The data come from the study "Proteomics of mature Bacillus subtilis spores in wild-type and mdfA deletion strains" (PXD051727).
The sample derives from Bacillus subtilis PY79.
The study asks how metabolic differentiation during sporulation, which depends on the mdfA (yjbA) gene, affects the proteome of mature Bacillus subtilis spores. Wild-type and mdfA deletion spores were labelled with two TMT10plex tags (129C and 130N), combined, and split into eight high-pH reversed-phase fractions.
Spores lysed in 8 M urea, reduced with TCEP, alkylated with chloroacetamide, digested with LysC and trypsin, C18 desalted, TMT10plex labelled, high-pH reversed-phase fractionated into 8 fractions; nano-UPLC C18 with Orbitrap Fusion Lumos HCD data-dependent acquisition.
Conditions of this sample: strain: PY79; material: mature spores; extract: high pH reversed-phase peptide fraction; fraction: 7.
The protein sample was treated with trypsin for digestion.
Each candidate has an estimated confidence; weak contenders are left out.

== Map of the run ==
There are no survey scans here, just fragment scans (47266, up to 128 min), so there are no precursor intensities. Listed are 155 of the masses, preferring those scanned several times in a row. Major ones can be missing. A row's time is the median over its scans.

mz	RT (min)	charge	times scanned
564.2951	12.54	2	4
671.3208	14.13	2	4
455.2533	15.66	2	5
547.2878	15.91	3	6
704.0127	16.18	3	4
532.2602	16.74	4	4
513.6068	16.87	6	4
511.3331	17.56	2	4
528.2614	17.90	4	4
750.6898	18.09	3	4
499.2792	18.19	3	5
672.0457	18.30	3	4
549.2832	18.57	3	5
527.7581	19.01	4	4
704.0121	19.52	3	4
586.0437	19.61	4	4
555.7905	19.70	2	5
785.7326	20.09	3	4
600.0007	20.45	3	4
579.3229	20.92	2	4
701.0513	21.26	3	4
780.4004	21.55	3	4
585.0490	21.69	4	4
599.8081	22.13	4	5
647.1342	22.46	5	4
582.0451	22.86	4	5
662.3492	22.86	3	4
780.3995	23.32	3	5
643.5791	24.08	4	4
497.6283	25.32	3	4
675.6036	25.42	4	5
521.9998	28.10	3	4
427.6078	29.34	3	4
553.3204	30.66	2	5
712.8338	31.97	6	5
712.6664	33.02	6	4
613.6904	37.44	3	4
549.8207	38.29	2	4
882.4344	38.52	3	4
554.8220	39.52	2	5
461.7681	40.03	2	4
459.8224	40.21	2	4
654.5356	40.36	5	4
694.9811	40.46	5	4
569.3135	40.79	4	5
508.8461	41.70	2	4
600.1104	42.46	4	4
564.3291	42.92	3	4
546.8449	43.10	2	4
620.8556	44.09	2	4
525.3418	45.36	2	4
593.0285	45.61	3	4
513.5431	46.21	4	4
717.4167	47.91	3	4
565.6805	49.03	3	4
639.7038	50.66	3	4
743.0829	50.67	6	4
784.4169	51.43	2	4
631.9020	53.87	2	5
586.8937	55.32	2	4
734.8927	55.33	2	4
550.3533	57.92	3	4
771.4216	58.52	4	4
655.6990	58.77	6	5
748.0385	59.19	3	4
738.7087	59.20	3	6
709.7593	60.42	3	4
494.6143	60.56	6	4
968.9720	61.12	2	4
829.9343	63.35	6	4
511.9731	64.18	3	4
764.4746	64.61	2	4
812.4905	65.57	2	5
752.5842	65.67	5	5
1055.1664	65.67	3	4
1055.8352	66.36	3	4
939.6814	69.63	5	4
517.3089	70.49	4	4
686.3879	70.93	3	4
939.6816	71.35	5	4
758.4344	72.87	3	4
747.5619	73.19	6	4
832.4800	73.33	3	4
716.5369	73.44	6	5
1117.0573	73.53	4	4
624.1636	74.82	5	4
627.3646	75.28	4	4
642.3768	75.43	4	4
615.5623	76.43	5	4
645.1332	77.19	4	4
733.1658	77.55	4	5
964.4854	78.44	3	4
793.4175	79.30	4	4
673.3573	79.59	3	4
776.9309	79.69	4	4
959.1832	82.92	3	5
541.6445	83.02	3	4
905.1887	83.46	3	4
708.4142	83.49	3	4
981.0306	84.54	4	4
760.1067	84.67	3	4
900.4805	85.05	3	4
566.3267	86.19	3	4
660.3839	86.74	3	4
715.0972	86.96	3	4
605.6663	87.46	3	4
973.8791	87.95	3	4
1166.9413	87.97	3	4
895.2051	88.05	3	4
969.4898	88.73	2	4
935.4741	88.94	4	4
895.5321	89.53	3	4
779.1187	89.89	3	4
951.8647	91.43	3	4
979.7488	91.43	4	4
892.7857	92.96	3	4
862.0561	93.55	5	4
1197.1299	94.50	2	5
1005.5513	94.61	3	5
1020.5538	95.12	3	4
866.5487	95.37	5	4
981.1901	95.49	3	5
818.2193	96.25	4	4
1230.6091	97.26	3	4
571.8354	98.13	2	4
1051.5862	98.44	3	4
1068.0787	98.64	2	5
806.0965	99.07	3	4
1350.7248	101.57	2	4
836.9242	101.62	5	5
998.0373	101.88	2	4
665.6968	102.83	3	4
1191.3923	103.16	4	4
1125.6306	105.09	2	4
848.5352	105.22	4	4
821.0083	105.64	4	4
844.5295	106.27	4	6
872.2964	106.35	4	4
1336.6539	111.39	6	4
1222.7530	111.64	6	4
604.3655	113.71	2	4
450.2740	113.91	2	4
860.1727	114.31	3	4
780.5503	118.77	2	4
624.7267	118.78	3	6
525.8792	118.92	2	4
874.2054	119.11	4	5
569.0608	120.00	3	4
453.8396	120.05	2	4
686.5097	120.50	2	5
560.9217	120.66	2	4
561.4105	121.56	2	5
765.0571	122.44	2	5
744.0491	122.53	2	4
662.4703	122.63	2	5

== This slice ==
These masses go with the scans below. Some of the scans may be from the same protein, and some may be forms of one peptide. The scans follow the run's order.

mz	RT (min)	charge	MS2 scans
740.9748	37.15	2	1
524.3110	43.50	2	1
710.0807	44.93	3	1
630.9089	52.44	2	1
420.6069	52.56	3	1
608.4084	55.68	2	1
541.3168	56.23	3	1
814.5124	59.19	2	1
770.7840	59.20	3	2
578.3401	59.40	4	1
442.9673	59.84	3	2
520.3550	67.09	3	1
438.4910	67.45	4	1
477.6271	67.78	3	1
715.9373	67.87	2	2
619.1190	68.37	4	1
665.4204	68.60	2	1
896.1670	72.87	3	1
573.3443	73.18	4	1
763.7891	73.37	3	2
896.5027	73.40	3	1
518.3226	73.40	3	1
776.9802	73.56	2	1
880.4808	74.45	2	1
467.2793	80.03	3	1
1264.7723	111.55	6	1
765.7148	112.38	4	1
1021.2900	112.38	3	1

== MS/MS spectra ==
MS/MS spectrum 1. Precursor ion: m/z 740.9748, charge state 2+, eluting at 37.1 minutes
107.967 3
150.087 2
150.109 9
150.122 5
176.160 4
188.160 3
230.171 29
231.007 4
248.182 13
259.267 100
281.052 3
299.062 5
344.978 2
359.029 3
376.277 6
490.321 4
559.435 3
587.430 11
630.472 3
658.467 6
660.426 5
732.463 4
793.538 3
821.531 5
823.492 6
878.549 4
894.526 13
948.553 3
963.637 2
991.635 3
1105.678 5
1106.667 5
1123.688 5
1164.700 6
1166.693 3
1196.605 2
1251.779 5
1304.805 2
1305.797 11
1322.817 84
Leading candidate: (+229.16)-K(+229.16)AYGLNK(+229.16) (confidence 0.99)
Source protein: Aspartate-semialdehyde dehydrogenase (asd, Q04797)
Identified fragments: 230.17 tag ion, 376.28 y1, 490.32 y2, 559.44 a1, 587.43 b1, 630.47 a2, 658.47 b2, 660.43 y4, 732.46 precursor-17^2, 793.54 a3, 821.53 b3, 823.49 y5, 878.55 b4, 894.53 y6, 963.64 a5, 991.64 b5, 1105.68 b6

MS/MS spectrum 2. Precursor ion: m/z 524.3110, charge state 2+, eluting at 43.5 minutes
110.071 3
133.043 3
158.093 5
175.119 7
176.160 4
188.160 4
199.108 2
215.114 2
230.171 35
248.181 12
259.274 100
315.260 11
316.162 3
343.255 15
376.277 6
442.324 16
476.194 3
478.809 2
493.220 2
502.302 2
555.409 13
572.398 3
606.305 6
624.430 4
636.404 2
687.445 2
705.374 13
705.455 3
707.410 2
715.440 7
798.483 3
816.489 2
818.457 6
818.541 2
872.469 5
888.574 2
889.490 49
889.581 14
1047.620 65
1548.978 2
Leading candidate: (+229.16)-IVLC(+57.02)TGR (confidence 0.99)
Source protein: Putative phosphatase YxeH (yxeH, P54947)
Identified fragments: 133.04 imm(C(cam)), 158.09 y1-17, 175.12 y1, 215.11 y2-17, 230.17 tag ion, 315.26 a1, 316.16 y3-17, 343.26 b1, 442.32 b2, 476.19 y4-17, 493.22 y4, 555.41 b3, 606.31 y5, 687.45 a4, 705.37 y6, 715.44 b4, 798.48 b5-18, 816.49 b5, 1047.62 precursor

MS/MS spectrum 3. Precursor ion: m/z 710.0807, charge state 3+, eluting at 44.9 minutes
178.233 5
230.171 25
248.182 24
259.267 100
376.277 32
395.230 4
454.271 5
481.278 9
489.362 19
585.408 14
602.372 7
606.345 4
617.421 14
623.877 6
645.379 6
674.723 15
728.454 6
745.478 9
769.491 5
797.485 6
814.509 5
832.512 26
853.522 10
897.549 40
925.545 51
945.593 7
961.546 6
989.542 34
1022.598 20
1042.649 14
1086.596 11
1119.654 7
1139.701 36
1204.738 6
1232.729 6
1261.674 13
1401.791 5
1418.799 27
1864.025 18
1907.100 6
Leading candidate: (+229.16)-RLNM(+15.99)TQPPLSQQIK(+229.16) (confidence 0.99)
Source protein: HTH-type transcriptional regulator AlsR (alsR, Q04778)
Identified fragments: 230.17 tag ion, 376.28 y1, 395.23 internal PPLS, 489.36 y2, 585.41 a3, 617.42 y3, 728.45 y4-17, 745.48 y4, 797.49 b5-64, 814.51 y5-18, 832.51 y5, 925.55 b6-64, 945.59 y6, 961.55 a6, 989.54 b6, 1022.60 b7-64, 1042.65 y7, 1086.60 b7, 1119.65 b8-64, 1139.70 y8, 1232.73 b9-64

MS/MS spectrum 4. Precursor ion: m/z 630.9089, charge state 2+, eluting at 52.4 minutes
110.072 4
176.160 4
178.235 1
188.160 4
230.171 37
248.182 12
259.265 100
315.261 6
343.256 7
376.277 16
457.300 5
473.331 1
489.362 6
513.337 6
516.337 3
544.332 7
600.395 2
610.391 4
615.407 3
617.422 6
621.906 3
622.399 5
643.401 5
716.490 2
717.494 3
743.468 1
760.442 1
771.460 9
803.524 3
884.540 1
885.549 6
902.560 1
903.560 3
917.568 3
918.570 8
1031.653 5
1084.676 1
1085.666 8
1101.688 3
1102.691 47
Leading candidate: (+229.16)-LNSVQLK(+229.16) as its M+1 isotope (confidence 0.99)
Source protein: Elongation factor 4 (lepA, P37949)
Identified fragments: 230.17 tag ion, 315.26 a1, 343.26 b1, 376.28 y1, 457.30 b2, 489.36 y2, 516.34 a3, 544.33 b3, 600.40 y3-17, 615.41 a4, 617.42 y3, 643.40 b4, 716.49 y4, 717.49 y4 M+1, 743.47 a5, 771.46 b5, 803.52 y5, 884.54 b6, 885.55 b6 M+1, 917.57 y6, 918.57 y6 M+1

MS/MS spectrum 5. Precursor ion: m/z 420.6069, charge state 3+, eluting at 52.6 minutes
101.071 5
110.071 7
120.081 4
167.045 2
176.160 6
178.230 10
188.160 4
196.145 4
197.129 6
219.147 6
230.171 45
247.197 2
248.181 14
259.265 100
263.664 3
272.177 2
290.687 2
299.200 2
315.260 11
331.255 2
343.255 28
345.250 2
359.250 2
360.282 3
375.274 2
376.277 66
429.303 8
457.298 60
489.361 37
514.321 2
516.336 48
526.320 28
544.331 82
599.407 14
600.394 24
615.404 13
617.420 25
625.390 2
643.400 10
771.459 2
Leading candidate: (+229.16)-LNSVQLK(+229.16) (confidence 0.99)
Source protein: Elongation factor 4 (lepA, P37949)
Identified fragments: 101.07 imm(Q), 230.17 tag ion, 315.26 a1, 343.26 b1, 359.25 y1-17, 376.28 y1, 429.30 a2, 457.30 b2, 489.36 y2, 516.34 a3, 526.32 b3-18, 544.33 b3, 599.41 y3-18, 600.39 y3-17, 615.40 a4, 617.42 y3, 625.39 b4-18, 643.40 b4, 771.46 b5

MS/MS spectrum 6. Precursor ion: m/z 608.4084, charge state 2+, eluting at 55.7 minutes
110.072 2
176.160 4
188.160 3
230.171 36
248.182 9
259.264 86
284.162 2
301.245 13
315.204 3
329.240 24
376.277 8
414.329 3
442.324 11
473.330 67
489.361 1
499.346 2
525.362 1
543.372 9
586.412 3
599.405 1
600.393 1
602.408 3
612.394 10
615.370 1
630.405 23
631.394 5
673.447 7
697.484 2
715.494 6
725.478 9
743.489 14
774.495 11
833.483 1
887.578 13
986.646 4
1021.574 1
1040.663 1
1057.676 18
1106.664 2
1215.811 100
Leading candidate: (+229.16)-VITSIPK(+229.16) (confidence 0.99)
Source protein: Putative phosphatase YxeH (yxeH, P54947)
Identified fragments: 230.17 tag ion, 301.25 a1, 329.24 b1, 376.28 y1, 414.33 a2, 442.32 b2, 473.33 y2, 525.36 b3-18, 543.37 b3, 586.41 y3, 599.41 precursor-18^2, 602.41 a4, 612.39 b4-18, 630.41 b4, 673.45 y4, 715.49 a5, 725.48 b5-18, 743.49 b5, 774.50 y5, 887.58 y6, 1215.81 precursor

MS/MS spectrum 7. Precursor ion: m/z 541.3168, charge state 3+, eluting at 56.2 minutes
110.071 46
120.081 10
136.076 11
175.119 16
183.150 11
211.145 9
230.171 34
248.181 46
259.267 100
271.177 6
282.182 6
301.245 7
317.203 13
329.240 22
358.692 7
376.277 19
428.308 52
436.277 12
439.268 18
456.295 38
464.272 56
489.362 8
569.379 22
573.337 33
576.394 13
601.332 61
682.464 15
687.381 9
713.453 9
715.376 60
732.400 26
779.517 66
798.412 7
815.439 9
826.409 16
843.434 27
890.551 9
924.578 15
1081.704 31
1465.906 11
Leading candidate: (+229.16)-SFHNQPILPAIR (confidence 0.99)
Source protein: Glycerol uptake operon antiterminator regulatory protein (glpP, P30300)
Identified fragments: 110.07 imm(H), 120.08 imm(F), 175.12 y1, 183.15 internal PI-28, 211.15 internal PI, 230.17 tag ion, 271.18 y2-17, 282.18 internal LPA, 317.20 b1, 436.28 a2, 439.27 y4-17, 456.30 y4, 464.27 b2, 569.38 y5, 573.34 a3, 601.33 b3, 682.46 y6, 687.38 a4, 715.38 b4, 779.52 y7, 815.44 a5, 826.41 b5-17, 843.43 b5, 890.55 y8-17

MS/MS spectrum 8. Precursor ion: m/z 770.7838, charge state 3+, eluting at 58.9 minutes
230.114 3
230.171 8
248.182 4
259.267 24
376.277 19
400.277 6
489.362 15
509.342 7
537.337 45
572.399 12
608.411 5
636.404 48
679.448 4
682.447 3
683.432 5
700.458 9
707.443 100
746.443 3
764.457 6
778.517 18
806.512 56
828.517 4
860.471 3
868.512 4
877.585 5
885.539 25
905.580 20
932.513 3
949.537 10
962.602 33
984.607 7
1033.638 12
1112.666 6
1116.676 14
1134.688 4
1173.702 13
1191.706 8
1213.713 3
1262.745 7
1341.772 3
Leading candidate: (+229.16)-GLHVAVVGATGAVGQQM(+15.99)LK(+229.16) (confidence 0.99)
Source protein: Aspartate-semialdehyde dehydrogenase (asd, Q04797)
Identified fragments: 230.11 internal GAT, 230.17 tag ion, 376.28 y1, 400.28 b2, 489.36 y2, 509.34 a3, 537.34 b3, 572.40 y3-64, 608.41 a4, 636.40 b4, 679.45 a5, 700.46 y4-64, 707.44 b5, 746.44 y4-18, 764.46 y4, 778.52 a6, 806.51 b6, 828.52 y5-64, 877.59 a7, 885.54 y6-64, 905.58 b7, 932.51 y6-17, 949.54 y6, 962.60 b8, 984.61 y7-64, 1033.64 b9, 1112.67 y9-64, 1116.68 b10-18, 1134.69 b10, 1173.70 b11-18, 1191.71 b11, 1213.71 y10-64, 1262.75 b12, 1341.77 y12-64

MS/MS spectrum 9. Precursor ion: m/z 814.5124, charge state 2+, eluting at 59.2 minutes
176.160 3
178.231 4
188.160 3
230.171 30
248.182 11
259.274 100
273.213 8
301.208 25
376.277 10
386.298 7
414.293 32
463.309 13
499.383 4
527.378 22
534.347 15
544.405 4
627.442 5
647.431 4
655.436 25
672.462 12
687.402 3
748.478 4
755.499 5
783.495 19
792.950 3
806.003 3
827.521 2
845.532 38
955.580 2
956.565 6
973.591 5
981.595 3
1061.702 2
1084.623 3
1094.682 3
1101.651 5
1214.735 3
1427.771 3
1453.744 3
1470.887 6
Leading candidate: (+229.16)-ALLQQPTIASK(+229.16) (confidence 0.99)
Source protein: Phosphoribosylformylglycinamidine synthase subunit PurL (purL, P12042)
Identified fragments: 230.17 tag ion, 273.21 a1, 301.21 b1, 376.28 y1, 386.30 a2, 414.29 b2, 463.31 y2, 499.38 a3, 527.38 b3, 534.35 y3, 627.44 a4, 647.43 y4, 655.44 b4, 748.48 y5, 755.50 a5, 783.50 b5, 806.00 precursor-17^2, 827.52 y6-18, 845.53 y6, 955.58 y7-18, 956.57 y7-17, 973.59 y7, 981.60 b7, 1084.62 y8-17, 1094.68 b8, 1101.65 y8, 1214.74 y9

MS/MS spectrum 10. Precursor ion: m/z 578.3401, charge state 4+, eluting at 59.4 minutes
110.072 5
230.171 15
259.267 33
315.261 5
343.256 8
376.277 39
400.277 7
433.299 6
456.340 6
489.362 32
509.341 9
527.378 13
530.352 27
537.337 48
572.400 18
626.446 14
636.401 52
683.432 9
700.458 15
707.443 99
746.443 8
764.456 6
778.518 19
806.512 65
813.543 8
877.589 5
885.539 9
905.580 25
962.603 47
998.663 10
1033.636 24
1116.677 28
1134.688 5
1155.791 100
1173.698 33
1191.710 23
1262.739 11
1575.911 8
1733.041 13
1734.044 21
The same neutral mass as scan 8, in a different charge state and at about the same time. Shared peaks include that scan's b8, b9, b10, b11, b12, y1, y2 and y4.
Leading candidate: (+229.16)-GLHVAVVGATGAVGQQM(+15.99)LK(+229.16) (confidence 0.99)
Source protein: Aspartate-semialdehyde dehydrogenase (asd, Q04797)
Identified fragments: 110.07 imm(H), 230.17 tag ion, 376.28 y1, 400.28 b2, 489.36 y2, 509.34 a3, 537.34 b3, 572.40 y3-64, 636.40 b4, 700.46 y4-64, 707.44 b5, 746.44 y4-18, 764.46 y4, 778.52 a6, 806.51 b6, 877.59 a7, 885.54 y6-64, 905.58 b7, 962.60 b8, 1033.64 b9, 1116.68 b10-18, 1134.69 b10, 1173.70 b11-18, 1191.71 b11, 1262.74 b12

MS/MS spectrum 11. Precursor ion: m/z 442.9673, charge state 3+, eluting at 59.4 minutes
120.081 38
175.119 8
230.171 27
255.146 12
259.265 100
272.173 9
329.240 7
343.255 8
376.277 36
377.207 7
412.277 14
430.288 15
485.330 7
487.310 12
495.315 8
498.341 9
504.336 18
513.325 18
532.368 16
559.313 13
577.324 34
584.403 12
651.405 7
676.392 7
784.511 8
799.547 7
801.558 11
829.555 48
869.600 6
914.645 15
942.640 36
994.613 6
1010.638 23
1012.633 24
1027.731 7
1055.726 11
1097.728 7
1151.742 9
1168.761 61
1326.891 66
Leading candidate: (+229.16)-LK(+229.16)ELIPR (confidence 0.99)
Source protein: Elongation factor 4 (lepA, P37949)
Identified fragments: 175.12 y1, 230.17 tag ion, 255.15 y2-17, 272.17 y2, 343.26 b1, 498.34 y4, 801.56 a3, 829.56 b3, 914.65 a4, 942.64 b4, 1027.73 a5, 1055.73 b5, 1326.89 precursor

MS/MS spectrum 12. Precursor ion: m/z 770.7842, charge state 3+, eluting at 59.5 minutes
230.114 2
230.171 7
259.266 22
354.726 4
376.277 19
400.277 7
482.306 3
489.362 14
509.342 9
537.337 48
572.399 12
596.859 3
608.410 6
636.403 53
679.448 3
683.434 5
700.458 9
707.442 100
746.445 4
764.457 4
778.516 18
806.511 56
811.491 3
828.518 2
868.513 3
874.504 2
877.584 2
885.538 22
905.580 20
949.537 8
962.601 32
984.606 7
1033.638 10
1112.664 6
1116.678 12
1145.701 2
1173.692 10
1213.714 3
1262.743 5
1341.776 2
Same neutral mass as scan 10, in a different charge state and at about the same time. Recurring here: scan 10's b6, b7, b8, b9, b12, y1, y2 and y4.
Leading candidate: (+229.16)-GLHVAVVGATGAVGQQM(+15.99)LK(+229.16) (confidence 0.99)
Source protein: Aspartate-semialdehyde dehydrogenase (asd, Q04797)
Identified fragments: 230.11 internal GAT, 230.17 tag ion, 376.28 y1, 400.28 b2, 489.36 y2, 509.34 a3, 537.34 b3, 572.40 y3-64, 608.41 a4, 636.40 b4, 679.45 a5, 700.46 y4-64, 707.44 b5, 746.45 y4-18, 764.46 y4, 778.52 a6, 806.51 b6, 828.52 y5-64, 877.58 a7, 885.54 y6-64, 905.58 b7, 949.54 y6, 962.60 b8, 984.61 y7-64, 1033.64 b9, 1112.66 y9-64, 1116.68 b10-18, 1173.69 b11-18, 1213.71 y10-64, 1262.74 b12, 1341.78 y12-64

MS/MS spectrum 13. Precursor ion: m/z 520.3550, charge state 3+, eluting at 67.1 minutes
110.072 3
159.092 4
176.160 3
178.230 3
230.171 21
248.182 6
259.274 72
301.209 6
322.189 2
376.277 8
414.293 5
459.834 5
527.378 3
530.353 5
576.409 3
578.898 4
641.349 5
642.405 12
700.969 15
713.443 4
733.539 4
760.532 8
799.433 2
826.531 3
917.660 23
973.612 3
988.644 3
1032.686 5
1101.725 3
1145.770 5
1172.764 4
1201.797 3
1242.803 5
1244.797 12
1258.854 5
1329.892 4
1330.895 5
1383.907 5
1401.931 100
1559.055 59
Leading candidate: (+229.16)-ALLDAIK(+229.16)K(+229.16) (confidence 0.99)
Source protein: Phosphoribosylformylglycinamidine synthase subunit PurL (purL, P12042)
Identified fragments: 230.17 tag ion, 301.21 b1, 376.28 y1, 414.29 b2, 527.38 b3, 642.41 b4, 713.44 b5, 733.54 y2, 826.53 b6, 917.66 y4, 1032.69 y5, 1145.77 y6, 1258.85 y7, 1559.06 precursor

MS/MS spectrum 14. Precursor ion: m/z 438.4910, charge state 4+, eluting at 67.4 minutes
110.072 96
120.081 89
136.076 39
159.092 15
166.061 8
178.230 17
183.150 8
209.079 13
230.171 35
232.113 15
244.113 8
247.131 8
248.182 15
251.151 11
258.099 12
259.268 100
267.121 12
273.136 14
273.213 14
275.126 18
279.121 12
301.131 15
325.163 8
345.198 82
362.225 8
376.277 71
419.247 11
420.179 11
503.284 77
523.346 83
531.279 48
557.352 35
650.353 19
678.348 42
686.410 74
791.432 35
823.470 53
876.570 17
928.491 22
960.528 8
Leading candidate: (+229.16)-DWFIHHYFK(+229.16) (confidence 0.99)
Source protein: Uncharacterized protein YqgT (yqgT, P54497)
Identified fragments: 110.07 imm(H), 120.08 imm(F), 136.08 imm(Y), 159.09 imm(W), 230.17 tag ion, 247.13 internal HH-28, 251.15 internal IH, 273.14 internal HY-28, 275.13 internal HH, 301.13 internal HY, 345.20 b1, 376.28 y1, 503.28 a2, 523.35 y2, 531.28 b2, 650.35 a3, 678.35 b3, 686.41 y3, 791.43 b4, 823.47 y4, 928.49 b5, 960.53 y5

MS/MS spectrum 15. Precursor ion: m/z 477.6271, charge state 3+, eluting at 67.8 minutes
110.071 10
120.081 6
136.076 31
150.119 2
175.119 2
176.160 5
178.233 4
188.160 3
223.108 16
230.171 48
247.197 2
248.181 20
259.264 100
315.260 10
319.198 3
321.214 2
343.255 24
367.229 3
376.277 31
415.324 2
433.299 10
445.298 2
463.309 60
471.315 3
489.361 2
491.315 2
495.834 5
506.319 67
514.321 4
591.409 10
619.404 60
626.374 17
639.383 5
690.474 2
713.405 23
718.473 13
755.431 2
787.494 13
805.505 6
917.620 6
Leading candidate: (+229.16)-IYLVSYSK(+229.16) (confidence 0.99)
Source protein: Two-component system WalR/WalK regulatory protein YycH (yycH, Q794W0)
Identified fragments: 136.08 imm(Y), 230.17 tag ion, 315.26 a1, 343.26 b1, 376.28 y1, 445.30 y2-18, 463.31 y2, 506.32 b2, 591.41 a3, 619.40 b3, 626.37 y3, 690.47 a4, 713.41 y4, 718.47 b4, 787.49 b5-18, 805.51 b5

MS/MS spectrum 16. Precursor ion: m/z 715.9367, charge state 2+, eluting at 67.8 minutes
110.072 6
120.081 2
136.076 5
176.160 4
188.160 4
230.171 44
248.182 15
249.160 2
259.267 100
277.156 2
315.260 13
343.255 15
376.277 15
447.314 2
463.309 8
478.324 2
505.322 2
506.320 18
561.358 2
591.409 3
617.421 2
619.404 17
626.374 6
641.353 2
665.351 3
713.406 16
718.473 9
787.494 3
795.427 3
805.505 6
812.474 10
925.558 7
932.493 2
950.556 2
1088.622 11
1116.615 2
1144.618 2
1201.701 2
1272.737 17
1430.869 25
Same neutral mass as scan 15, in a different charge state and at about the same time. Recurring here: that scan's b2, b3, b4, b5, y1, y2, y3 and y4.
Leading candidate: (+229.16)-IYLVSYSK(+229.16) (confidence 0.99)
Source protein: Two-component system WalR/WalK regulatory protein YycH (yycH, Q794W0)
Identified fragments: 136.08 imm(Y), 230.17 tag ion, 249.16 internal YL-28, 277.16 internal YL, 315.26 a1, 343.26 b1, 376.28 y1, 463.31 y2, 478.32 a2, 506.32 b2, 591.41 a3, 619.40 b3, 626.37 y3, 713.41 y4, 718.47 b4, 787.49 b5-18, 805.51 b5, 812.47 y5, 925.56 y6, 950.56 b6-18, 1088.62 y7, 1430.87 precursor

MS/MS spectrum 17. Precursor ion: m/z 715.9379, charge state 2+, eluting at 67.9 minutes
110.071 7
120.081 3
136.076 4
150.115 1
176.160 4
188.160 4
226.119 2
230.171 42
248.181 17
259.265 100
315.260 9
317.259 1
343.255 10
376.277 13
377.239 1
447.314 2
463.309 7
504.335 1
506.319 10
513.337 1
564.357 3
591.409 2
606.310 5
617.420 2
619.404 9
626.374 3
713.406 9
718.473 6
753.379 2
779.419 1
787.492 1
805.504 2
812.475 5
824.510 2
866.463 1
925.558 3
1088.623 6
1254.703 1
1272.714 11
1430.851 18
The same neutral mass as scan 15, in a different charge state and at about the same time. Shared peaks include that scan's b2, b3, b4, b5, y1, y2, y3 and y4.
Leading candidate: (+229.16)-IYLVSYSK(+229.16) (confidence 0.99)
Source protein: Two-component system WalR/WalK regulatory protein YycH (yycH, Q794W0)
Identified fragments: 136.08 imm(Y), 230.17 tag ion, 315.26 a1, 343.26 b1, 376.28 y1, 463.31 y2, 506.32 b2, 591.41 a3, 619.40 b3, 626.37 y3, 713.41 y4, 718.47 b4, 787.49 b5-18, 805.50 b5, 812.48 y5, 925.56 y6, 1088.62 y7
Apparently also in the isolation window: (+229.16)-FNDFITSK(+229.16) (2+, m/z 715.41): 564.36 y3, 606.31 b3, 753.38 b4, 824.51 y5, 866.46 b5

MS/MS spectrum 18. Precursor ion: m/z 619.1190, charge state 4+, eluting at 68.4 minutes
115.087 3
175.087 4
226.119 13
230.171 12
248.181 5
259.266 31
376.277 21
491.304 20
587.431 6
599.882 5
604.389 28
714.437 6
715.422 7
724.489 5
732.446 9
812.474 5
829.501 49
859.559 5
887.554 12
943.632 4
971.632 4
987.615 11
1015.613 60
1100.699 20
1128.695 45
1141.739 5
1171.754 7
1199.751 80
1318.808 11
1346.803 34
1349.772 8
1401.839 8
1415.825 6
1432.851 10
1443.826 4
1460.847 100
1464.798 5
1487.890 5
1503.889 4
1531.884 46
Leading candidate: (+229.16)-K(+229.16)HYQIAFNAIPQIDK(+229.16) (confidence 0.99)
Source protein: Aspartate-semialdehyde dehydrogenase (asd, Q04797)
Identified fragments: 226.12 internal PQ, 230.17 tag ion, 376.28 y1, 491.30 y2, 587.43 b1, 604.39 y3, 714.44 y4-18, 715.42 y4-17, 724.49 b2, 732.45 y4, 812.47 y5-17, 829.50 y5, 859.56 a3, 887.55 b3, 987.62 a4, 1015.61 b4, 1100.70 a5, 1128.70 b5, 1318.81 a7, 1346.80 b7, 1432.85 a8, 1443.83 b8-17, 1460.85 b8, 1503.89 a9, 1531.88 b9

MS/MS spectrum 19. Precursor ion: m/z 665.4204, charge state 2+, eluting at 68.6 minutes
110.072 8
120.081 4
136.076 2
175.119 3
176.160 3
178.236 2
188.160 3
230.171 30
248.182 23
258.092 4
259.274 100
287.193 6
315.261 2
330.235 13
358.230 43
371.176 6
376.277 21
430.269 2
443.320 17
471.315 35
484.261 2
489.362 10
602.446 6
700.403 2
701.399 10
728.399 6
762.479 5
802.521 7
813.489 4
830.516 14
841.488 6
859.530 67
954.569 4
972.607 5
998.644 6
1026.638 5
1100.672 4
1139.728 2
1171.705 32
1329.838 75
Leading candidate: (+229.16)-GAIPC(+57.02)LLK(+229.16) (confidence 0.99)
Source protein: Phosphoribosylformylglycinamidine synthase subunit PurL (purL, P12042)
Identified fragments: 230.17 tag ion, 258.09 internal PC(+57.02), 287.19 b1, 330.24 a2, 358.23 b2, 371.18 internal IPC(+57.02), 376.28 y1, 430.27 y5^2, 443.32 a3, 471.32 b3, 484.26 internal IPC(+57.02)L, 489.36 y2, 602.45 y3, 700.40 a5, 728.40 b5, 762.48 y4, 813.49 a6, 841.49 b6, 859.53 y5, 954.57 b7, 972.61 y6, 1329.84 precursor

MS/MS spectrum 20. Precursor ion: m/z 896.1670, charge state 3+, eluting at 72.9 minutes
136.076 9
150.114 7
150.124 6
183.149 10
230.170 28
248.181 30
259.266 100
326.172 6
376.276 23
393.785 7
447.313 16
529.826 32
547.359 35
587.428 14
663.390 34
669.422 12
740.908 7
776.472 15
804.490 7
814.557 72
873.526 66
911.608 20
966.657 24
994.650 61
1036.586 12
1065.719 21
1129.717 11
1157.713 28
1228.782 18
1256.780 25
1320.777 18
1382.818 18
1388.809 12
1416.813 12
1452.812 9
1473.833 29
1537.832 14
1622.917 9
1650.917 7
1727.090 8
Leading candidate: (+229.16)-K(+229.16)LNPM(+15.99)VYC(+57.02)GLYPIDTAK(+229.16) (confidence 0.99)
Source protein: Elongation factor 4 (lepA, P37949)
Identified fragments: 136.08 imm(Y), 230.17 tag ion, 326.17 internal PID, 376.28 y1, 447.31 y2, 529.83 b5^2, 587.43 b1, 663.39 y4, 740.91 b8^2, 776.47 y5, 814.56 b3, 873.53 y6, 911.61 b4, 994.65 b5-64, 1036.59 y7, 1129.72 a6, 1157.71 b6, 1256.78 b7-64, 1320.78 b7, 1416.81 b8-64, 1473.83 b9-64, 1537.83 b9, 1622.92 a10, 1650.92 b10

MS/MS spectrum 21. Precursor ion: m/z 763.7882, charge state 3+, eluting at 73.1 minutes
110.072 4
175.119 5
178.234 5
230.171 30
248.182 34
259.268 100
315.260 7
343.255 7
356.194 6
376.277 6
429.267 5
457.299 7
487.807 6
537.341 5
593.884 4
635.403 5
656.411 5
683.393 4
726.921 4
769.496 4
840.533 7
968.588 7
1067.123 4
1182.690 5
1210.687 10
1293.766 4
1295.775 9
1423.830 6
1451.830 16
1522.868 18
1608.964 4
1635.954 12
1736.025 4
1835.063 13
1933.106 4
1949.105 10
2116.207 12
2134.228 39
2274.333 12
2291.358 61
Leading candidate: (+229.16)-GAAWNSVQIAESLK(+229.16)K(+229.16) (confidence 0.60)
Source protein: Aspartate-semialdehyde dehydrogenase (asd, Q04797), if the peptide is right
Identified fragments: 230.17 tag ion, 376.28 y1, 429.27 b3

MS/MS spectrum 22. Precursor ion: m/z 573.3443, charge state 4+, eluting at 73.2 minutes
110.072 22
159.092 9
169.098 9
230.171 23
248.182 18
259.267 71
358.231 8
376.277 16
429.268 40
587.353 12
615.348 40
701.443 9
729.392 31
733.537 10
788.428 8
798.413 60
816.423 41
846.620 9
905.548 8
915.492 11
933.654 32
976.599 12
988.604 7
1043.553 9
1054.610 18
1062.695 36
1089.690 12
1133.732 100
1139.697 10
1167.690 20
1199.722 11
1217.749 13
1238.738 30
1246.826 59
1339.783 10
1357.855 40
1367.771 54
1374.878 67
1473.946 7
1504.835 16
Leading candidate: (+229.16)-GAAWNSVQIAESLK(+229.16)K(+229.16) as its M+1 isotope (confidence 0.99)
Source protein: Aspartate-semialdehyde dehydrogenase (asd, Q04797)
Identified fragments: 159.09 imm(W), 230.17 tag ion, 358.23 b2, 376.28 y1, 429.27 b3, 587.35 a4, 615.35 b4, 729.39 b5, 733.54 y2, 788.43 a6, 798.41 b6-18, 816.42 b6, 846.62 y3, 915.49 b7, 933.65 y4, 1043.55 b8, 1062.70 y5, 1133.73 y6, 1246.83 y7, 1357.86 y8-17, 1374.88 y8, 1473.95 y9

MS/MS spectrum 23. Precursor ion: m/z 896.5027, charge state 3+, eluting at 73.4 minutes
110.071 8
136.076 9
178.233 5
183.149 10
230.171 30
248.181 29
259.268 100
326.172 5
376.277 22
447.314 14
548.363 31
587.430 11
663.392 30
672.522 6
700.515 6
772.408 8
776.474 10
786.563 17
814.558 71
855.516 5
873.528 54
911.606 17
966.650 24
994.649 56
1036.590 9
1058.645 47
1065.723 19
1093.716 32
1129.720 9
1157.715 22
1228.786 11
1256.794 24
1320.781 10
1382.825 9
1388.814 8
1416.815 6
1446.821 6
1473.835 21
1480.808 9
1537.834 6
Leading candidate: (+229.16)-K(+229.16)LNPM(+15.99)VYC(+57.02)GLYPIDTAK(+229.16) as its M+1 isotope (confidence 0.95)
Source protein: Elongation factor 4 (lepA, P37949)
Identified fragments: 136.08 imm(Y), 230.17 tag ion, 326.17 internal PID, 376.28 y1, 447.31 y2, 548.36 y3, 587.43 b1, 663.39 y4, 672.52 a2, 700.52 b2, 776.47 y5, 786.56 a3, 814.56 b3, 855.52 y6-18, 873.53 y6, 911.61 b4, 994.65 b5-64, 1036.59 y7, 1058.65 b5, 1093.72 b6-64, 1129.72 a6, 1157.72 b6, 1320.78 b7, 1416.82 b8-64, 1473.84 b9-64, 1480.81 b8, 1537.83 b9

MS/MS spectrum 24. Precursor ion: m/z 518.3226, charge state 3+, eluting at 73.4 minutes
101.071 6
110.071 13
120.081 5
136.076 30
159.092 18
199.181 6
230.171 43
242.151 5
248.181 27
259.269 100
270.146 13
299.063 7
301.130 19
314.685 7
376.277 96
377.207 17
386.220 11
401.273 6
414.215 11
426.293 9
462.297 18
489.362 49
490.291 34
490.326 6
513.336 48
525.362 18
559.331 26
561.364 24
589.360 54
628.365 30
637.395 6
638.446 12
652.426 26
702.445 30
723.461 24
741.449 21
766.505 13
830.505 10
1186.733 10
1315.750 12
Leading candidate: (+229.16)-M(+15.99)IVLQAYIK(+229.16) (confidence 0.99)
Source protein: Putative monooxygenase YcnE (ycnE, P94425)
Identified fragments: 101.07 imm(Q), 136.08 imm(Y), 230.17 tag ion, 242.15 internal LQ, 376.28 y1, 377.21 b1, 426.29 b2-64, 462.30 a2, 489.36 y2, 490.29 b2, 525.36 b3-64, 561.36 a3, 589.36 b3, 638.45 b4-64, 652.43 y3, 702.45 b4, 723.46 y4, 766.51 b5-64, 830.51 b5

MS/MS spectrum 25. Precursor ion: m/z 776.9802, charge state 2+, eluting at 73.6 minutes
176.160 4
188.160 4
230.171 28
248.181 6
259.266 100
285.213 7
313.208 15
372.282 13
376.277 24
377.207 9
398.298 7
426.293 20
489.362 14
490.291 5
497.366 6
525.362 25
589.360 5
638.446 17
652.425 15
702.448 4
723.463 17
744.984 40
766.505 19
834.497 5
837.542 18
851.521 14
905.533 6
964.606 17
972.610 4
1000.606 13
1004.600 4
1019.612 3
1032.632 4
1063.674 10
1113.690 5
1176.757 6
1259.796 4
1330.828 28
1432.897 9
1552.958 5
Same neutral mass as scan 24, in a different charge state and at about the same time. The peaks in common include that scan's b1, b2, b3, b4, y1, y2, y3 and y4.
Leading candidate: (+229.16)-M(+15.99)IVLQAYIK(+229.16) (confidence 0.99)
Source protein: Putative monooxygenase YcnE (ycnE, P94425)
Identified fragments: 230.17 tag ion, 376.28 y1, 377.21 b1, 426.29 b2-64, 489.36 y2, 490.29 b2, 525.36 b3-64, 589.36 b3, 638.45 b4-64, 652.43 y3, 702.45 b4, 723.46 y4, 744.98 precursor-64^2, 766.51 b5-64, 834.50 y5-17, 837.54 b6-64, 851.52 y5, 964.61 y6, 1000.61 b7-64, 1063.67 y7, 1113.69 b8-64, 1176.76 y8, 1552.96 precursor

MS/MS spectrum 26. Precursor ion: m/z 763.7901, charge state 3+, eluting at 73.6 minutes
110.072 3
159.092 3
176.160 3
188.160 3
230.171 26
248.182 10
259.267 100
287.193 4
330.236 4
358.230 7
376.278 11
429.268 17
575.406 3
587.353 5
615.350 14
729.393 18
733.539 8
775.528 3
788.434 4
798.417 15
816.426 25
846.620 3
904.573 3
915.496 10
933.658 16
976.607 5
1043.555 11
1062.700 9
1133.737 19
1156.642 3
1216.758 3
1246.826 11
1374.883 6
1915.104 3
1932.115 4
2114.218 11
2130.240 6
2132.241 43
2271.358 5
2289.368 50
Leading candidate: (+229.16)-GAAWNSVQIAESLK(+229.16)K(+229.16) (confidence 0.99)
Source protein: Aspartate-semialdehyde dehydrogenase (asd, Q04797)
Identified fragments: 159.09 imm(W), 230.17 tag ion, 287.19 b1, 330.24 a2, 358.23 b2, 376.28 y1, 429.27 b3, 587.35 a4, 615.35 b4, 729.39 b5, 733.54 y2, 788.43 a6, 798.42 b6-18, 816.43 b6, 846.62 y3, 915.50 b7, 933.66 y4, 1043.56 b8, 1062.70 y5, 1133.74 y6, 1156.64 b9, 1246.83 y7, 1374.88 y8, 1915.10 y13-17, 2289.37 precursor

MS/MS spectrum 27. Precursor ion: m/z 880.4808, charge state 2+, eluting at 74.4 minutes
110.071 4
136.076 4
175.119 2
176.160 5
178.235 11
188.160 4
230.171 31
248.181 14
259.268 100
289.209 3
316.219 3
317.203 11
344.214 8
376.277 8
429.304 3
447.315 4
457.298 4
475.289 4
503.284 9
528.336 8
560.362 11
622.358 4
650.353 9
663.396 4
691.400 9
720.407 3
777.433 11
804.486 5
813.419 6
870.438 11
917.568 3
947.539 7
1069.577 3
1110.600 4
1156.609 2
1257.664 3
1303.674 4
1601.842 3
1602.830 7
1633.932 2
Leading candidate: (+229.16)-SWFYGIGGSEAK(+229.16) (confidence 0.90)
Source protein: Two-component system WalR/WalK regulatory protein YycH (yycH, Q794W0)
Identified fragments: 136.08 imm(Y), 230.17 tag ion, 289.21 a1, 317.20 b1, 376.28 y1, 429.30 y2-18, 447.32 y2, 475.29 a2, 503.28 b2, 622.36 a3, 650.35 b3, 663.40 y4, 720.41 y5, 777.43 y6, 813.42 b4, 870.44 b5, 947.54 y8, 1110.60 y9, 1257.66 y10

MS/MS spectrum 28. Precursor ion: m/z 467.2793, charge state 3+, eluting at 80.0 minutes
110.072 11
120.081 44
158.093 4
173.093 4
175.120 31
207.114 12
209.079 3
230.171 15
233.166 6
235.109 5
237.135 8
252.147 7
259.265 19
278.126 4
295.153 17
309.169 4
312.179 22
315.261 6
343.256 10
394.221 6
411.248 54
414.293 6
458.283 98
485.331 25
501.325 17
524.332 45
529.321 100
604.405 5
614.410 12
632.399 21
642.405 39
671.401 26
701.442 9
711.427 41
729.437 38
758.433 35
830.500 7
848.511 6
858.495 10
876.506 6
Leading candidate: (+229.16)-IDALSFIVHR (confidence 0.99)
Source protein: Elongation factor 4 (lepA, P37949)
Identified fragments: 110.07 imm(H), 120.08 imm(F), 158.09 y1-17, 175.12 y1, 207.11 internal SF-28, 230.17 tag ion, 235.11 internal SF, 237.14 internal VH, 295.15 y2-17, 312.18 y2, 315.26 a1, 343.26 b1, 394.22 y3-17, 411.25 y3, 458.28 b2, 501.33 a3, 524.33 y4, 529.32 b3, 614.41 a4, 642.41 b4, 671.40 y5, 701.44 a5, 711.43 b5-18, 729.44 b5, 758.43 y6, 848.51 a6, 858.50 b6-18, 876.51 b6

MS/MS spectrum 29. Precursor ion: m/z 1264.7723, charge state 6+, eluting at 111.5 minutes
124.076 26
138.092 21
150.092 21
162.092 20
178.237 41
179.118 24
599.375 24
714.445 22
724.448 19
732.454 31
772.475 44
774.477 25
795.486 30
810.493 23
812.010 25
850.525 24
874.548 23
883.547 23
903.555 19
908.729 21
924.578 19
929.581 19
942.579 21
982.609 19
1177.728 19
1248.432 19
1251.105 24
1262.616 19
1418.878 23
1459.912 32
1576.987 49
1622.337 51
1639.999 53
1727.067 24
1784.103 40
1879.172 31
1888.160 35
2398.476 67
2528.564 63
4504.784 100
Leading candidate: unidentified

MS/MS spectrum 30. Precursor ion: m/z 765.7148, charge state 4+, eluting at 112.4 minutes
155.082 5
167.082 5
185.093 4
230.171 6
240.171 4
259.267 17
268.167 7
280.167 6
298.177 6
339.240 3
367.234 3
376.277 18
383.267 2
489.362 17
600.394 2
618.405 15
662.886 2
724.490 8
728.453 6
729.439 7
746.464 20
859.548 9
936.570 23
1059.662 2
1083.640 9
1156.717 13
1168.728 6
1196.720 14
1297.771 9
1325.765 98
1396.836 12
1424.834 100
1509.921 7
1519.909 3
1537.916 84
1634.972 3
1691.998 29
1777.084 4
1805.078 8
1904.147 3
Leading candidate: (+229.16)-HK(+229.16)PDFIEVLPGIVPSLIQEIK(+229.16) (confidence 0.99)
Source protein: Glycerol uptake operon antiterminator regulatory protein (glpP, P30300)
Identified fragments: 155.08 internal PG, 167.08 internal PS-18, 185.09 internal PS, 230.17 tag ion, 268.17 internal LPG, 280.17 internal PSL-18, 298.18 internal PSL, 367.23 b1, 376.28 y1, 489.36 y2, 600.39 y3-18, 618.41 y3, 724.49 b2, 728.45 y4-18, 729.44 y4-17, 746.46 y4, 859.55 y5, 936.57 b4, 1059.66 y7, 1083.64 b5, 1156.72 y8, 1168.73 a6, 1196.72 b6, 1297.77 a7, 1325.77 b7, 1396.84 a8, 1424.83 b8, 1509.92 a9, 1519.91 b9-18, 1537.92 b9, 1634.97 b10, 1692.00 b11, 1777.08 a12, 1805.08 b12, 1904.15 b13

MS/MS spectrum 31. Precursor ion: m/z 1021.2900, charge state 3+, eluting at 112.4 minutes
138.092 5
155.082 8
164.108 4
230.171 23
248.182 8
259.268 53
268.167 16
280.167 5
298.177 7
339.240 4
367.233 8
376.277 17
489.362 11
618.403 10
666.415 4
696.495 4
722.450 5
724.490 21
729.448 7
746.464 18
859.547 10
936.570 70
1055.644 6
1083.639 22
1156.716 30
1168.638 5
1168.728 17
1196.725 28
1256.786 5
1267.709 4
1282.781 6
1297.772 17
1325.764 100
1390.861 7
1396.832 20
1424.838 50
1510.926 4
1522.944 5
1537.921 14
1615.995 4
Leading candidate: (+229.16)-HK(+229.16)PDFIEVLPGIVPSLIQEIK(+229.16) as its M+2 isotope (confidence 0.99)
Source protein: Glycerol uptake operon antiterminator regulatory protein (glpP, P30300)
Identified fragments: 155.08 internal PG, 230.17 tag ion, 268.17 internal LPG, 280.17 internal PSL-18, 298.18 internal PSL, 339.24 a1, 367.23 b1, 376.28 y1, 489.36 y2, 618.40 y3, 696.50 a2, 724.49 b2, 746.46 y4, 859.55 y5, 936.57 b4, 1055.64 a5, 1083.64 b5, 1156.72 y8, 1168.73 a6, 1196.73 b6, 1297.77 a7, 1325.76 b7, 1396.83 a8, 1424.84 b8, 1522.94 y12, 1537.92 b9

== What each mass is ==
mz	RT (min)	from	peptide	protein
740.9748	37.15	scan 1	(+229.16)-K(+229.16)AYGLNK(+229.16)	asd
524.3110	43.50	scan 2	(+229.16)-IVLC(+57.02)TGR	yxeH
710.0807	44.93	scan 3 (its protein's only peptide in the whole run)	(+229.16)-RLNM(+15.99)TQPPLSQQIK(+229.16)	alsR (rests on one peptide)
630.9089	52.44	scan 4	(+229.16)-LNSVQLK(+229.16) as its M+1 isotope	lepA
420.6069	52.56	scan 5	(+229.16)-LNSVQLK(+229.16)	lepA
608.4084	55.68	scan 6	(+229.16)-VITSIPK(+229.16)	yxeH
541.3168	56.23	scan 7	(+229.16)-SFHNQPILPAIR	glpP
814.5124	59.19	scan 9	(+229.16)-ALLQQPTIASK(+229.16)	purL
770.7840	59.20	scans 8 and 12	(+229.16)-GLHVAVVGATGAVGQQM(+15.99)LK(+229.16)	asd
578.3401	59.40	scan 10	(+229.16)-GLHVAVVGATGAVGQQM(+15.99)LK(+229.16)	asd
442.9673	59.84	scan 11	(+229.16)-LK(+229.16)ELIPR	lepA
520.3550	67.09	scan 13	(+229.16)-ALLDAIK(+229.16)K(+229.16)	purL
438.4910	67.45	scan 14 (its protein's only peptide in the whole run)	(+229.16)-DWFIHHYFK(+229.16)	yqgT (rests on one peptide)
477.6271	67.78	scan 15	(+229.16)-IYLVSYSK(+229.16)	yycH
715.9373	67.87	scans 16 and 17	(+229.16)-IYLVSYSK(+229.16)	yycH
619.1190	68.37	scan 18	(+229.16)-K(+229.16)HYQIAFNAIPQIDK(+229.16)	asd
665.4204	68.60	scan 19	(+229.16)-GAIPC(+57.02)LLK(+229.16)	purL
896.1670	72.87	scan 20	(+229.16)-K(+229.16)LNPM(+15.99)VYC(+57.02)GLYPIDTAK(+229.16)	lepA
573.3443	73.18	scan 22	(+229.16)-GAAWNSVQIAESLK(+229.16)K(+229.16) as its M+1 isotope	asd
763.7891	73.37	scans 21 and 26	(+229.16)-GAAWNSVQIAESLK(+229.16)K(+229.16)	asd
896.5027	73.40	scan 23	(+229.16)-K(+229.16)LNPM(+15.99)VYC(+57.02)GLYPIDTAK(+229.16) as its M+1 isotope	lepA
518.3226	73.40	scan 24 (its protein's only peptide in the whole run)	(+229.16)-M(+15.99)IVLQAYIK(+229.16)	ycnE (rests on one peptide)
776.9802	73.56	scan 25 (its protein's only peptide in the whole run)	(+229.16)-M(+15.99)IVLQAYIK(+229.16)	ycnE (rests on one peptide)
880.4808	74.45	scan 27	(+229.16)-SWFYGIGGSEAK(+229.16)	yycH
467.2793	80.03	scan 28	(+229.16)-IDALSFIVHR	lepA
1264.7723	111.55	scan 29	not assigned	-
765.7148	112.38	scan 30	(+229.16)-HK(+229.16)PDFIEVLPGIVPSLIQEIK(+229.16)	glpP
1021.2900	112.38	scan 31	(+229.16)-HK(+229.16)PDFIEVLPGIVPSLIQEIK(+229.16) as its M+2 isotope	glpP

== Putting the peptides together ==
- Scans 1, 8, 10, 12, 18, 22 and 26: 4 peptides of Aspartate-semialdehyde dehydrogenase (asd, Q04797). These scans cover residues 4-22, 144-150, 195-209 and 328-342 of its 346 residues. Scan 21 may belong here too.
- Scans 2 and 6: 2 peptides of Putative phosphatase YxeH (yxeH, P54947). These scans cover residues 38-44 and 165-171 of its 270 residues.
- Scans 4, 5, 11, 20, 23 and 28: 4 peptides of Elongation factor 4 (lepA, P37949). These scans cover residues 66-72, 300-316, 503-512 and 526-532 of its 612 residues.
- Scans 7, 30 and 31: 2 peptides of Glycerol uptake operon antiterminator regulatory protein (glpP, P30300). These scans cover residues 3-14 and 123-143 of its 192 residues.
- Scans 9, 13 and 19: 3 peptides of Phosphoribosylformylglycinamidine synthase subunit PurL (purL, P12042). These scans cover residues 413-423, 621-628 and 732-739 of its 742 residues.
- Scans 15, 16, 17 and 27: 2 peptides of Two-component system WalR/WalK regulatory protein YycH (yycH, Q794W0). These scans cover residues 111-122 and 168-175 of its 455 residues.